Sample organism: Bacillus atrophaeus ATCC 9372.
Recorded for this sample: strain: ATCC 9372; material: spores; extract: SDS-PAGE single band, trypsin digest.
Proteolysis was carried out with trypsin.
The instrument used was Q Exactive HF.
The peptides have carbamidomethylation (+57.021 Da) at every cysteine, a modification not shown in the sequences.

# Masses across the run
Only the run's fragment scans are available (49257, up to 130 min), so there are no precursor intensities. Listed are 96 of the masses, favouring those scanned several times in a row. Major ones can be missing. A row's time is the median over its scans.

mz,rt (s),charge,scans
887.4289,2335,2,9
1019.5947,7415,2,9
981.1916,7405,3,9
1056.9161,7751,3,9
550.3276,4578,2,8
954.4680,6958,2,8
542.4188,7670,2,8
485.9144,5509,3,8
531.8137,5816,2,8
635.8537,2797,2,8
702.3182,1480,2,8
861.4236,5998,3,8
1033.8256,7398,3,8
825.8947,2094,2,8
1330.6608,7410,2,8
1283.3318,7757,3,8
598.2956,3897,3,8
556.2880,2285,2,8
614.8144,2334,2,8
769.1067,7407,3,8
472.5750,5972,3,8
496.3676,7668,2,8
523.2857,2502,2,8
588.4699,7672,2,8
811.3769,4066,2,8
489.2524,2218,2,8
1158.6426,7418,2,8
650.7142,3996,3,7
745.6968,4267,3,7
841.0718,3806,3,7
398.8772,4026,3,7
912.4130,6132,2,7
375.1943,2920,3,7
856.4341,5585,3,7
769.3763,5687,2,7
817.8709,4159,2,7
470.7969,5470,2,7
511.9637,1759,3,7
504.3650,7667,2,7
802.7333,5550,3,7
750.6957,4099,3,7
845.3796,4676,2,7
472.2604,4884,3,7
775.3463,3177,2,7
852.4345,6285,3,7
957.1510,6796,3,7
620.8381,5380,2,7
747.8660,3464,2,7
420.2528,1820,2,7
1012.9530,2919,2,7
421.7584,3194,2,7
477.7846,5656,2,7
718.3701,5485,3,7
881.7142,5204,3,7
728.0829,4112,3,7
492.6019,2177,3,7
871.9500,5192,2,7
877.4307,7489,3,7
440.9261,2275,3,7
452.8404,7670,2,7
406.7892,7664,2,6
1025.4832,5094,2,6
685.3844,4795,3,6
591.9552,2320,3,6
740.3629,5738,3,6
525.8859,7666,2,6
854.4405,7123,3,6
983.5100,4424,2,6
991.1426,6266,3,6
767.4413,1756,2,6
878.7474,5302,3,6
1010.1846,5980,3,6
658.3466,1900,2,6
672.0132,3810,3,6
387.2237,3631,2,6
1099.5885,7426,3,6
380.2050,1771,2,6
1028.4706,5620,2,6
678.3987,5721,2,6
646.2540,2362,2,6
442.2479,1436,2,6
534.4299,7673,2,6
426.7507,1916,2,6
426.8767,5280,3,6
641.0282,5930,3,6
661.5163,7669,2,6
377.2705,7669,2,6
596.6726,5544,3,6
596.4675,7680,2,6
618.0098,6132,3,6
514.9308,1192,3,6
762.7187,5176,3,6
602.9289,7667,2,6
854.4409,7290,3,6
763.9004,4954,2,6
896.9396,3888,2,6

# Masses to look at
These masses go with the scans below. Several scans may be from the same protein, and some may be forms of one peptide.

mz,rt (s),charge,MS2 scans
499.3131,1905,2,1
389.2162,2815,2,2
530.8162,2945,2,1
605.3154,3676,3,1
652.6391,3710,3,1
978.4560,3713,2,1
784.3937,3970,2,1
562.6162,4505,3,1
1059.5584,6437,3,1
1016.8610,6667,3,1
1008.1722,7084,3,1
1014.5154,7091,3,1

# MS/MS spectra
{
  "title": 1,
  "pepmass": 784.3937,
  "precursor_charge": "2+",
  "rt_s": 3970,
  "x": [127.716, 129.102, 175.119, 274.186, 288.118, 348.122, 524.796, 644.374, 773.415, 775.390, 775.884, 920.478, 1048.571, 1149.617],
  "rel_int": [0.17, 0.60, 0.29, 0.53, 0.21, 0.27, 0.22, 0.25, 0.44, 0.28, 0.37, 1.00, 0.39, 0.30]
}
Candidates, best first:
1. MTDATKFEQIEVR	firm
From: NAD kinase (ppnK, A0ABM5M019)
Peak identities:
ion	m/z
y1	175.119
y2	274.186
int TDA	288.118
b3	348.122
y8^2	524.796
y5	644.374
y6	773.415
p-H2O^2	775.390
p-NH3^2	775.884
y7	920.478
y8	1048.571
y9	1149.617

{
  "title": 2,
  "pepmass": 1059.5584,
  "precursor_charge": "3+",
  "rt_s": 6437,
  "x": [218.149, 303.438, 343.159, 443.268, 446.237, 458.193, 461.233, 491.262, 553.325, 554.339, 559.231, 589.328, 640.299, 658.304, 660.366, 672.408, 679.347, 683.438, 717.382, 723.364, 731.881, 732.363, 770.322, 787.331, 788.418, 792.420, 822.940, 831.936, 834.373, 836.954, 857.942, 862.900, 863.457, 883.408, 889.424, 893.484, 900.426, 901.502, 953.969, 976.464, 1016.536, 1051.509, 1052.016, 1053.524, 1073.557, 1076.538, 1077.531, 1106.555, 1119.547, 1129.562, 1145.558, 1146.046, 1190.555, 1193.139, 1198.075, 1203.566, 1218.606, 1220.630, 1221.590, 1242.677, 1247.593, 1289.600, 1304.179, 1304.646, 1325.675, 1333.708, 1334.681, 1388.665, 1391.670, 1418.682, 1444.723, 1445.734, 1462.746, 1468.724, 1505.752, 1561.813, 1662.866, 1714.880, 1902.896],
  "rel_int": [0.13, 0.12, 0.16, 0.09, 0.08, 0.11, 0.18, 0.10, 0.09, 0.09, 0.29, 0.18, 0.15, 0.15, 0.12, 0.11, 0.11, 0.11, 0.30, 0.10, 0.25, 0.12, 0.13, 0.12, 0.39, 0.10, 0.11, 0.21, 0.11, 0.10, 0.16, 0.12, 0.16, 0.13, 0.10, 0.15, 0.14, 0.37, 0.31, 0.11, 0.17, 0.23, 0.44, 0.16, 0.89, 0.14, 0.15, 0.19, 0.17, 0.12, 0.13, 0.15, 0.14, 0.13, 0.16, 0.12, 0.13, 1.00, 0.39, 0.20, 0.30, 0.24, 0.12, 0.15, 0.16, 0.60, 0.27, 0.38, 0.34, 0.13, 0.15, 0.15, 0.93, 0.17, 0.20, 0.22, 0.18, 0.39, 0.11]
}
Candidates, best first:
1. KLTLNIVQDGNEHPIIGLDNEALSTMNVK	firm
From: NAD kinase (ppnK, A0ABM5M019)
Peak identities:
ion	m/z
y4	491.262
b5-NH3	553.325
y6	679.347
b6	683.438
b13-NH3^2	723.364
b13^2	731.881
y7	792.420
b15^2	836.954
y16^2	857.942
y8	863.457
b16^2	893.484
y20^2	1076.538
y10	1106.555
b22^2	1193.139
y22^2	1198.075
y11-H2O	1203.566
y11	1221.590
y23^2	1247.593
y24^2	1304.179
b12	1325.675
y12	1334.681
y13	1391.670
b13-H2O	1444.723
b13-NH3	1445.734
b13	1462.746
y16	1714.880
Likely also present: NVEDTVELFGDIAGAKNEAK/2 at m/z 1060.52, with y2 218.149, b3 343.159, y4 461.233, b5 559.231, y5 589.328, b6 658.304, y6 660.366, y7 717.382, y8 788.418, b8 900.426, y9 901.502, y10 1016.536, y11 1073.557, y13 1333.708, y15 1561.813, y16 1662.866, b18 1902.896

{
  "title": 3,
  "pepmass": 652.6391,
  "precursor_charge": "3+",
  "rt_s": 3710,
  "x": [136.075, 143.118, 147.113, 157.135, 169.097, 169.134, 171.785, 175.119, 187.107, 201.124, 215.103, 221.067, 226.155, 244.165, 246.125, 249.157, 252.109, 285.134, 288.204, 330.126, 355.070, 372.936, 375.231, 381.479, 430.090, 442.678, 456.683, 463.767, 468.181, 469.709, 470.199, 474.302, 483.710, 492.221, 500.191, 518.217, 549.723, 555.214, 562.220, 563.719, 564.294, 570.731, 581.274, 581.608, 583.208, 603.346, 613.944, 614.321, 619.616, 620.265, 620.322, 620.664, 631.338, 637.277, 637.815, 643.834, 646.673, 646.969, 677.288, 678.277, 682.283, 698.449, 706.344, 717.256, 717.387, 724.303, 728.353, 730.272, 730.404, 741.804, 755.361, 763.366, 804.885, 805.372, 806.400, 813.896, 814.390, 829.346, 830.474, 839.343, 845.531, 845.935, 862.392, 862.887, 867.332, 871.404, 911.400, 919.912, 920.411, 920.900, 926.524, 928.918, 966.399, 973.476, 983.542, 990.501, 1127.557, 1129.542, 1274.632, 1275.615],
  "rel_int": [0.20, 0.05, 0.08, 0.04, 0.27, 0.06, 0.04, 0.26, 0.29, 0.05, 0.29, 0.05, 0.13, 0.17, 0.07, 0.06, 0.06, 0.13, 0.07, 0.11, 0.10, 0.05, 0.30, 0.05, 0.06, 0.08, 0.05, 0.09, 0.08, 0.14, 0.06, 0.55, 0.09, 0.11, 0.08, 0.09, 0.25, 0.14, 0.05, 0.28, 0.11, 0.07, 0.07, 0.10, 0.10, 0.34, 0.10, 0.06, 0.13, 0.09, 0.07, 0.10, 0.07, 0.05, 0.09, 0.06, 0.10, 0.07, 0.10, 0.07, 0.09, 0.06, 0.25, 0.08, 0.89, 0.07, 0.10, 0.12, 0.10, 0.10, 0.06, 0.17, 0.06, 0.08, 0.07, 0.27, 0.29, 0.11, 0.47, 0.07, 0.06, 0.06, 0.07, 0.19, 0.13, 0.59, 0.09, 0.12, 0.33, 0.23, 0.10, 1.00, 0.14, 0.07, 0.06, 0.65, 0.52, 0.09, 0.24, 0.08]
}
Candidates, best first:
1. VDDTNHFHCLNEVSIR	firm
From: NAD kinase (ppnK, A0ABM5M019)
Peak identities:
ion	m/z
y1	175.119
a2	187.107
int SI	201.124
b2	215.103
int NH	252.109
int HF	285.134
y2	288.204
b3	330.126
y3	375.231
int DTNH	468.181
y4	474.302
b8^2	483.710
b9-NH3^2	555.214
b9^2	563.719
y9^2	564.294
y14^3	581.274
y14^3 isotope	581.608
y5	603.346
y15^3	619.616
b10^2	620.265
y10^2	637.815
p-NH3^3	646.969
b11^2	677.288
b6	682.283
y11^2	706.344
y6	717.387
b12^2	741.804
y12^2	763.366
y13-H2O^2	804.885
y13-NH3^2	805.372
y13^2	813.896
b7	829.346
y7	830.474
y14-H2O^2	862.392
y14-NH3^2	862.887
y14^2	871.404
y15-H2O^2	919.912
y15-NH3^2	920.411
y15^2	928.918
b8	966.399
y8-NH3	973.476
y8	990.501
y9	1127.557
y10	1274.632

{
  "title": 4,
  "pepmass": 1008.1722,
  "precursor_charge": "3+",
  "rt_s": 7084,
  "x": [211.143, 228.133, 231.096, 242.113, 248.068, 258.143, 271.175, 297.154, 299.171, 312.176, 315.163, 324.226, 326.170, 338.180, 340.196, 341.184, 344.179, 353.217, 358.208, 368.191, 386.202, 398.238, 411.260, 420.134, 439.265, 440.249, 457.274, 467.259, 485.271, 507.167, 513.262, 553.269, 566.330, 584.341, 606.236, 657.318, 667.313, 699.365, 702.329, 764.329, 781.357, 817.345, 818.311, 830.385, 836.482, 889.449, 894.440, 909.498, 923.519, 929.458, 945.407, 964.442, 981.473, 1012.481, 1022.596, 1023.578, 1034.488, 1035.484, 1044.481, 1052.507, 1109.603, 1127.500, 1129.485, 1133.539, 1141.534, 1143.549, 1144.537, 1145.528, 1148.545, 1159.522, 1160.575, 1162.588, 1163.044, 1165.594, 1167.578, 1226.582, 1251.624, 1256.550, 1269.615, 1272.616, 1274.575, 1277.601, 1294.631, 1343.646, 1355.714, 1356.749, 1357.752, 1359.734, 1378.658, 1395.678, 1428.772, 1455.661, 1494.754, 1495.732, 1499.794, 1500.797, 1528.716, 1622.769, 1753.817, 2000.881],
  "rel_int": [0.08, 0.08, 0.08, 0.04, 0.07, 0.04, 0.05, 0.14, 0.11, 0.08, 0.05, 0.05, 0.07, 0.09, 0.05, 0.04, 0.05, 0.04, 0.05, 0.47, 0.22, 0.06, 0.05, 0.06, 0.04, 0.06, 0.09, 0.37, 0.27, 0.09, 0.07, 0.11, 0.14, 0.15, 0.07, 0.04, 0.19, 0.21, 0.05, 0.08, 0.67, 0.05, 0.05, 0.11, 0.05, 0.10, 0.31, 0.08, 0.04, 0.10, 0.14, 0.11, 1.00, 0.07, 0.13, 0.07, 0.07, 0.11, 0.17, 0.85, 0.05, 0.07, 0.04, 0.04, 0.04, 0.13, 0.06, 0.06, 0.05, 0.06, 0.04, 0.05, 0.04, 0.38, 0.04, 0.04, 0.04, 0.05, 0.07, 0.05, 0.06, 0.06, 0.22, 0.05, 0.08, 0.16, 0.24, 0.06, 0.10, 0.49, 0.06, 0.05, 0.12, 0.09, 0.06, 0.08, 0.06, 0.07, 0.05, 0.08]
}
Candidates, best first:
1. SVAGAVVDPLLSCMQVTELASLNNNTYR	firm
From: NAD kinase (ppnK, A0ABM5M019)
Peak identities:
ion	m/z
int PL	211.143
int QV	228.133
int TE	231.096
int SC	248.068
b3	258.143
b4-H2O	297.154
int VAGA	299.171
b4	315.163
int PLL	324.226
int DPL	326.170
y2	338.180
int TEL	344.179
a5	358.208
b5-H2O	368.191
b5	386.202
int PLLS	411.260
int CMQ	420.134
a6	457.274
b6-H2O	467.259
b6	485.271
int SCMQ	507.167
y4	553.269
b7-H2O	566.330
b7	584.341
y5	667.313
b8	699.365
int PLLSCM	702.329
y6-NH3	764.329
y6	781.357
y7	894.440
b10	909.498
y8-NH3	964.442
y8	981.473
b11	1022.596
y9-H2O	1034.488
y9-NH3	1035.484
y9	1052.507
b12	1109.603
y10	1165.594
b13-H2O	1251.624
y22^2	1269.615
y11-NH3	1277.601
y11	1294.631
y12-NH3	1378.658
y12	1395.678
y13	1494.754

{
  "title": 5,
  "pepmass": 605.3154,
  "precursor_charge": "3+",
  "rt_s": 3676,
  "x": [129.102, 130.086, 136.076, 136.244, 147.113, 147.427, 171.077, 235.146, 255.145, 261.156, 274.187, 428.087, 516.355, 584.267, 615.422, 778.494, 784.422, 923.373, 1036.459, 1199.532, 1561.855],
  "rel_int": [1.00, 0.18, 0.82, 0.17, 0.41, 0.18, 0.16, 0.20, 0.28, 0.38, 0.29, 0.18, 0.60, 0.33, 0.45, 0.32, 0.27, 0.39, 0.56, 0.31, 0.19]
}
Candidates, best first:
1. TNFREDCLYVGIAKK	good
From: NAD kinase (ppnK, A0ABM5M019)
Peak identities:
ion	m/z
y1-H2O	129.102
y1-NH3	130.086
Imm-Y	136.076
y1	147.113
y5	516.355
y6	615.422
y7	778.494
b7	923.373
b8	1036.459
b9	1199.532

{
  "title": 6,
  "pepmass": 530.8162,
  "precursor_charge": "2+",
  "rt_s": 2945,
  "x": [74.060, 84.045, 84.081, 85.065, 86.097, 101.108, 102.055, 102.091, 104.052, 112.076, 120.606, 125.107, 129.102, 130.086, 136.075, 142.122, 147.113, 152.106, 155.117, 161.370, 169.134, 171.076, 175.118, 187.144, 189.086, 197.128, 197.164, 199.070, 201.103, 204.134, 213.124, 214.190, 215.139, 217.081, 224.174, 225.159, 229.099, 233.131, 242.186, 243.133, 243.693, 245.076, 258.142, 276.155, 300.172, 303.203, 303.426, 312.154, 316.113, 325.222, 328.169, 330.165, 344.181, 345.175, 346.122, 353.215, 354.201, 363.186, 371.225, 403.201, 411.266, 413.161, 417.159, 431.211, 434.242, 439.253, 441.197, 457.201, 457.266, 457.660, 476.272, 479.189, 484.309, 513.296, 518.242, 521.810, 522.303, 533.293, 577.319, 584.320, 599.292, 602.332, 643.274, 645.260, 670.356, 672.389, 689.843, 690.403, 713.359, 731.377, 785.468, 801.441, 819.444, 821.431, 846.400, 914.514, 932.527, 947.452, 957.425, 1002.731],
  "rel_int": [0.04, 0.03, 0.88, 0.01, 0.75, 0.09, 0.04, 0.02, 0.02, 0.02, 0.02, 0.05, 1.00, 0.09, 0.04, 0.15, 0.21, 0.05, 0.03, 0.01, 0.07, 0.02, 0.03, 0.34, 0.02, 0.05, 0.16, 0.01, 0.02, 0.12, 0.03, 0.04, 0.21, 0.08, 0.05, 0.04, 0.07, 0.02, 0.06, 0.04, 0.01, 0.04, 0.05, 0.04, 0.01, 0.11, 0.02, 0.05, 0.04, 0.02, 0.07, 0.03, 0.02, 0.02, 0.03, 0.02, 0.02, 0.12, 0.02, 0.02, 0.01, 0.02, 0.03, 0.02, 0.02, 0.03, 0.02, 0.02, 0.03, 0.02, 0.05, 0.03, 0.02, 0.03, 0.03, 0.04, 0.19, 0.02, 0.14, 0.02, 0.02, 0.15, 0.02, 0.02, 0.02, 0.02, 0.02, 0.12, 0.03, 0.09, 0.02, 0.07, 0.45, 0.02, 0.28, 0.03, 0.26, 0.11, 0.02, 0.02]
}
Candidates, best first:
1. KIEITLSEK	firm
From: NAD kinase (ppnK, A0ABM5M019)
Peak identities:
ion	m/z
Imm-T	74.060
Imm-E-H2O	84.045
Imm-K-NH3	84.081
Imm-L/I	86.097
a1	101.108
Imm-E	102.055
y1-H2O	129.102
y1-NH3	130.086
y1	147.113
a2	214.190
b2-H2O	224.174
b2-NH3	225.159
b2	242.186
y2-H2O	258.142
y2	276.155
int LSE-H2O	312.154
int LSE	330.165
int EIT	344.181
y3-H2O	345.175
b3-H2O	353.215
b3-NH3	354.201
y3	363.186
b3	371.225
int TLSE	431.211
int IEIT	457.266
y4	476.272
b4	484.309
p-H2O^2	521.810
p-NH3^2	522.303
y5	577.319
y6-H2O	672.389
y6	690.403
b7	785.468
y7-H2O	801.441
y7	819.444
b8	914.514
y8	932.527

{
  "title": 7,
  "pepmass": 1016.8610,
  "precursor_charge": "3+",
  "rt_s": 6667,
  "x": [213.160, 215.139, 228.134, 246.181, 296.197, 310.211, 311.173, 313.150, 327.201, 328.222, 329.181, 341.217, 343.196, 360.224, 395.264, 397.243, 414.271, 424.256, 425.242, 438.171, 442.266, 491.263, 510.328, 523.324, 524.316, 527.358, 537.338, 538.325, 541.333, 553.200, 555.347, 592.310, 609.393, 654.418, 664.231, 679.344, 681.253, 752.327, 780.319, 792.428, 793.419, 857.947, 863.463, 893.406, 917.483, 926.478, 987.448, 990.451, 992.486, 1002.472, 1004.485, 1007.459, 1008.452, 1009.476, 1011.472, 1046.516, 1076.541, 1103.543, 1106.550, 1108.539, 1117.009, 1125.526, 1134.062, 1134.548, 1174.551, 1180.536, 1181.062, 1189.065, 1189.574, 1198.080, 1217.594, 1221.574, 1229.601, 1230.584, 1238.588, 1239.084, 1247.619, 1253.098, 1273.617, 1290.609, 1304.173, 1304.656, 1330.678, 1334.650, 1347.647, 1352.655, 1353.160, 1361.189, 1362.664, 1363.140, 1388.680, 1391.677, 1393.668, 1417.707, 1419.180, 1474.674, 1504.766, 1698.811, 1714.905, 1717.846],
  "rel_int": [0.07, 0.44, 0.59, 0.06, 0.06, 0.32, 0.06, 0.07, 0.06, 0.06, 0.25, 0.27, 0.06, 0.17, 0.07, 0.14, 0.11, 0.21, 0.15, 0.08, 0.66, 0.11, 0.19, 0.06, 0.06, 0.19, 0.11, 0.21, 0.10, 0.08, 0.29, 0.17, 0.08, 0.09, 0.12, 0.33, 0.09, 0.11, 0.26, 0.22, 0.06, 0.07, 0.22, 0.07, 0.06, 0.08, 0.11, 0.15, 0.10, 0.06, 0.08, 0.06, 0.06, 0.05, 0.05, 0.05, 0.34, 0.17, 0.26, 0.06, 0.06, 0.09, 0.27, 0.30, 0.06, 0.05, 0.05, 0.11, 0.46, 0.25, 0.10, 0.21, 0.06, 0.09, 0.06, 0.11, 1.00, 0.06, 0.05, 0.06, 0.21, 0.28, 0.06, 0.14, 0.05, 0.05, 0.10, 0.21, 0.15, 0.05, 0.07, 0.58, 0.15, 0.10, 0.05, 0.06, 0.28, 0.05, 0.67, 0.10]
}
Relative to scan 2, this peptide measures about 128.09 Da lighter. Shared peaks include that scan's y8, y10, y11, y13, y20^2, y22^2, y23^2 and y24^2. Shifted by that mass: that scan's b6 to 555.347 (b5 here), b13 to 1334.650 (b12 here).
Candidates, best first:
1. LTLNIVQDGNEHPIIGLDNEALSTMNVK	firm
From: NAD kinase (ppnK, A0ABM5M019)
Peak identities:
ion	m/z
int IV	213.160
b2	215.139
int LN	228.134
y2	246.181
b3-H2O	310.211
int TLN-H2O	311.173
int NIV	327.201
b3	328.222
int TLN	329.181
int LNI	341.217
y3-NH3	343.196
y3	360.224
a4	414.271
b4-H2O	424.256
b4-NH3	425.242
int GNEH	438.171
b4	442.266
y4	491.263
a5	527.358
b5-H2O	537.338
b5-NH3	538.325
b5	555.347
y5	592.310
b6	654.418
y6	679.344
y7	792.428
b16^2	857.947
y8	863.463
y17-H2O^2	917.483
y17^2	926.478
y20^2	1076.541
y10	1106.550
y21-NH3^2	1125.526
y21^2	1134.062
y22-H2O^2	1189.065
y22-NH3^2	1189.574
y22^2	1198.080
y11	1221.574
y23-NH3^2	1239.084
y23^2	1247.619
y24^2	1304.173
b12	1334.650
y25-NH3^2	1352.655
y25-NH3^2 isotope	1353.160
y25^2	1361.189
y13	1391.677
b26-NH3^2	1393.668
y26^2	1417.707
y14	1504.766
b16	1714.905

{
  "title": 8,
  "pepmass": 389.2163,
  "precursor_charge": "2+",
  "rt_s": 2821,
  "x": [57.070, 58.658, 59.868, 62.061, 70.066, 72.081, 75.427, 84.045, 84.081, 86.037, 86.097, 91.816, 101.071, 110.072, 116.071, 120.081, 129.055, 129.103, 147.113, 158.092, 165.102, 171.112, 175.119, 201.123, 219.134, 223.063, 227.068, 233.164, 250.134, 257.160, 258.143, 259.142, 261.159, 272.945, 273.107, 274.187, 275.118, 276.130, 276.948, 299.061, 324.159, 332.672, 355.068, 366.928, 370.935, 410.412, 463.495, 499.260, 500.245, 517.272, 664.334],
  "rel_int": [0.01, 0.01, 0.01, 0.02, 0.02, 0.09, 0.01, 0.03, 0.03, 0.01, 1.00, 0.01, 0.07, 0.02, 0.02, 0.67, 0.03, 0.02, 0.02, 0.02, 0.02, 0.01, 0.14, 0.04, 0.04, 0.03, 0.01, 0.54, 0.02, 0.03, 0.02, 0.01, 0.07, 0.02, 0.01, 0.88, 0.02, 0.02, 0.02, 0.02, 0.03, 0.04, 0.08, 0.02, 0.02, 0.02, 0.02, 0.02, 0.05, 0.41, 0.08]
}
Candidates, best first: unknown

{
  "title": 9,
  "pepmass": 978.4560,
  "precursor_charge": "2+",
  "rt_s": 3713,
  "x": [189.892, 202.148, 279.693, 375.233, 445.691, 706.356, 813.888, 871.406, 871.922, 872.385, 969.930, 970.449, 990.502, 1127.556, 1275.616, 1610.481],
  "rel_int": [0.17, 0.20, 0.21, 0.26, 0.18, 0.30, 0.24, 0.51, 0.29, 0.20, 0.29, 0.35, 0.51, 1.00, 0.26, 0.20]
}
Same neutral mass as scan 3, in a different charge state and at about the same time. Shared peaks include that scan's y3, y8, y9, y11^2, y13^2 and y14^2.
Candidates, best first:
1. VDDTNHFHCLNEVSIR	good
From: NAD kinase (ppnK, A0ABM5M019)
Peak identities:
ion	m/z
y3	375.233
y11^2	706.356
y13^2	813.888
y14^2	871.406
p-NH3^2	969.930
y8	990.502
y9	1127.556

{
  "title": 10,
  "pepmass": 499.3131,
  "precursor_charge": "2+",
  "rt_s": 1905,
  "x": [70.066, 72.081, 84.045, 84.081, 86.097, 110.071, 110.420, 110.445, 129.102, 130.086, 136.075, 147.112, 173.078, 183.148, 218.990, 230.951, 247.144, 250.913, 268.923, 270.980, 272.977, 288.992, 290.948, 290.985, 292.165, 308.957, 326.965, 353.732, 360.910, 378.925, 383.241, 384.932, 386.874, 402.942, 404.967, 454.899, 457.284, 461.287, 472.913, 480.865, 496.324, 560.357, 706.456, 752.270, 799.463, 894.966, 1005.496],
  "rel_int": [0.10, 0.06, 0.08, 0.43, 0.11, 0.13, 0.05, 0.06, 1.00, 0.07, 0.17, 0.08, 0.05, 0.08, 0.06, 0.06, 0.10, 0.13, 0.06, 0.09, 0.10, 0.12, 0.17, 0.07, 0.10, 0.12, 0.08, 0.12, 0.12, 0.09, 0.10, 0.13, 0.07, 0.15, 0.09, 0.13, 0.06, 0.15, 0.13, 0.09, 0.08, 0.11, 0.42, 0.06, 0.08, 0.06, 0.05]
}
Candidates, best first:
1. KYPLIHVK	firm
From: NAD kinase (ppnK, A0ABM5M019)
Peak identities:
ion	m/z
Imm-P	70.066
Imm-V	72.081
Imm-K-NH3	84.081
Imm-L/I	86.097
Imm-H	110.071
y1-H2O	129.102
y1-NH3	130.086
Imm-Y	136.075
y1	147.112
b2	292.165
y6^2	353.732
y3	383.241
int PLIH	461.287
y4	496.324
int PLIHV	560.357
y6	706.456

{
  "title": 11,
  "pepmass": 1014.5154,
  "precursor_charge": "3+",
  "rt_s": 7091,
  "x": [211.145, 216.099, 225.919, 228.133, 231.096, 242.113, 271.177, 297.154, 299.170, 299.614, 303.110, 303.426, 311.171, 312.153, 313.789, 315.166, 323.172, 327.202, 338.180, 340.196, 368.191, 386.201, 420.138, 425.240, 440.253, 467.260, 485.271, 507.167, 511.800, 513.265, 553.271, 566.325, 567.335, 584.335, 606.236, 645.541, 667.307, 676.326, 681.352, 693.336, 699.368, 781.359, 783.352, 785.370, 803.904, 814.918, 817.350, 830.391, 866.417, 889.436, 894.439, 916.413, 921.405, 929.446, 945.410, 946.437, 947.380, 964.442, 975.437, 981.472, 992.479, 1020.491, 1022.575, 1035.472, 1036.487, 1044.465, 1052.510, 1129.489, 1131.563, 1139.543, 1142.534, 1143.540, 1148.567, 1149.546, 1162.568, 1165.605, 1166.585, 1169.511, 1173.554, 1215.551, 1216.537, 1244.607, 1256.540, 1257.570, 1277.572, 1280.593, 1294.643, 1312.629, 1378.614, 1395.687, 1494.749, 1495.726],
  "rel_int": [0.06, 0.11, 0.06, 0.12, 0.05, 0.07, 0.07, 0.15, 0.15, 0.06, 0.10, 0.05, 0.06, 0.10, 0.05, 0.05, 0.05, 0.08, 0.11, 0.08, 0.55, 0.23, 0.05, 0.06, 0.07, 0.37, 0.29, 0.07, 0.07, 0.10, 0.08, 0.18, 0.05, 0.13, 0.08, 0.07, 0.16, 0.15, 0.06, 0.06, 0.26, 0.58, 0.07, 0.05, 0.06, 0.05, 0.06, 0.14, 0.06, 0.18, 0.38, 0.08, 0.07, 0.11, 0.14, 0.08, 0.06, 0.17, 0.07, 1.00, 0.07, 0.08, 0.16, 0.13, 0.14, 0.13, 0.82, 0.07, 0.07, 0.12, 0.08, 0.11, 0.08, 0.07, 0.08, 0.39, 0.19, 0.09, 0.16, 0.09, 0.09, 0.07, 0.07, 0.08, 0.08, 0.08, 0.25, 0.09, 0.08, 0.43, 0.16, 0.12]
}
Candidates, best first:
1. SVAGAVVDPLLSCM(+15.99)QVTELASLNNNTYR isolated at M+3	good
From: NAD kinase (ppnK, A0ABM5M019)
Peak identities:
ion	m/z
int PL	211.145
int NT	216.099
int QV	228.133
int TE	231.096
b4-H2O	297.154
int VAGA	299.170
int VDP	312.153
b4	315.166
int GAVV	327.202
y2	338.180
b5-H2O	368.191
b5	386.201
int VDPL	425.240
b6-H2O	467.260
b6	485.271
y4	553.271
b7-H2O	566.325
b7	584.335
y5	667.307
b8-H2O	681.352
b8	699.368
y6	781.359
y7	894.439
y8-NH3	964.442
y8	981.472
b11	1022.575
y9-NH3	1035.472
y9	1052.510
y10-NH3	1148.567
y10	1165.605
y11	1294.643
y12	1395.687
y13	1494.749

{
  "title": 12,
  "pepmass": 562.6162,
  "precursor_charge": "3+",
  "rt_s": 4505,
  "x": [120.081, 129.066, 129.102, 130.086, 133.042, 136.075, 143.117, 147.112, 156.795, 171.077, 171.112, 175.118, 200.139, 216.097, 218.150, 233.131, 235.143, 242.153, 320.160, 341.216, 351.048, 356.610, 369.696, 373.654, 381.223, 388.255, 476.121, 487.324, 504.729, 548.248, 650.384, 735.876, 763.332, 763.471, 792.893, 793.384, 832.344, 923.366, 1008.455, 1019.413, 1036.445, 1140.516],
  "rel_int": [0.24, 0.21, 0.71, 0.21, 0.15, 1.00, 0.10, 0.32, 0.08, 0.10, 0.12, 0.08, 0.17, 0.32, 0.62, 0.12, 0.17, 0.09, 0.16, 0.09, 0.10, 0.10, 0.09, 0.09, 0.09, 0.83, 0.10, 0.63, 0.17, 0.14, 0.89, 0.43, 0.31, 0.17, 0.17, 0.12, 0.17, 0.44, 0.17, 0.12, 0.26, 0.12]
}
Against scan 5, this peptide measures about 128.10 Da lighter. Recurring here: that scan's b7, b8 and y1. Moved by the same mass: scan 5's y5 to 388.255 (y4 here), y6 to 487.324 (y5 here), y7 to 650.384 (y6 here).
Candidates, best first:
1. TNFREDCLYVGIAK	firm
From: NAD kinase (ppnK, A0ABM5M019)
Peak identities:
ion	m/z
Imm-F	120.081
y1-H2O	129.102
y1-NH3	130.086
Imm-C(cam)	133.042
Imm-Y	136.075
int GI-CO	143.117
y1	147.112
int GI	171.112
y2-H2O	200.139
b2	216.097
y2	218.150
int YVG	320.160
int VGIA	341.216
b6-NH3^2	373.654
y4	388.255
y5	487.324
int FRED	548.248
y6	650.384
y12^2	735.876
b6	763.332
y7	763.471
y13^2	792.893
b7	923.366
a8	1008.455
b8-NH3	1019.413
b8	1036.445

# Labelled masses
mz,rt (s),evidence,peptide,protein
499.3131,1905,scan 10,KYPLIHVK,ppnK
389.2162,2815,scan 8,unknown,-
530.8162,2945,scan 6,KIEITLSEK,ppnK
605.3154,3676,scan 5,TNFREDCLYVGIAKK,ppnK
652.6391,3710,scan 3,VDDTNHFHCLNEVSIR,ppnK
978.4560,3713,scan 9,VDDTNHFHCLNEVSIR,ppnK
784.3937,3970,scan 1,MTDATKFEQIEVR,ppnK
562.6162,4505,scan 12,TNFREDCLYVGIAK,ppnK
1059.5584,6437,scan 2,KLTLNIVQDGNEHPIIGLDNEALSTMNVK,ppnK
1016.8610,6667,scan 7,LTLNIVQDGNEHPIIGLDNEALSTMNVK,ppnK
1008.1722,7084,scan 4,SVAGAVVDPLLSCMQVTELASLNNNTYR,ppnK
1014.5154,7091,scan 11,SVAGAVVDPLLSCM(+15.99)QVTELASLNNNTYR isolated at M+3,ppnK

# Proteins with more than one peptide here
- Scans 1, 2, 3, 4, 5, 6, 7, 9, 10, 11 and 12: 9 peptides of NAD kinase (ppnK, A0ABM5M019). These scans cover residues 62-76, 93-129, 169-196 and 209-246 of its 267 residues.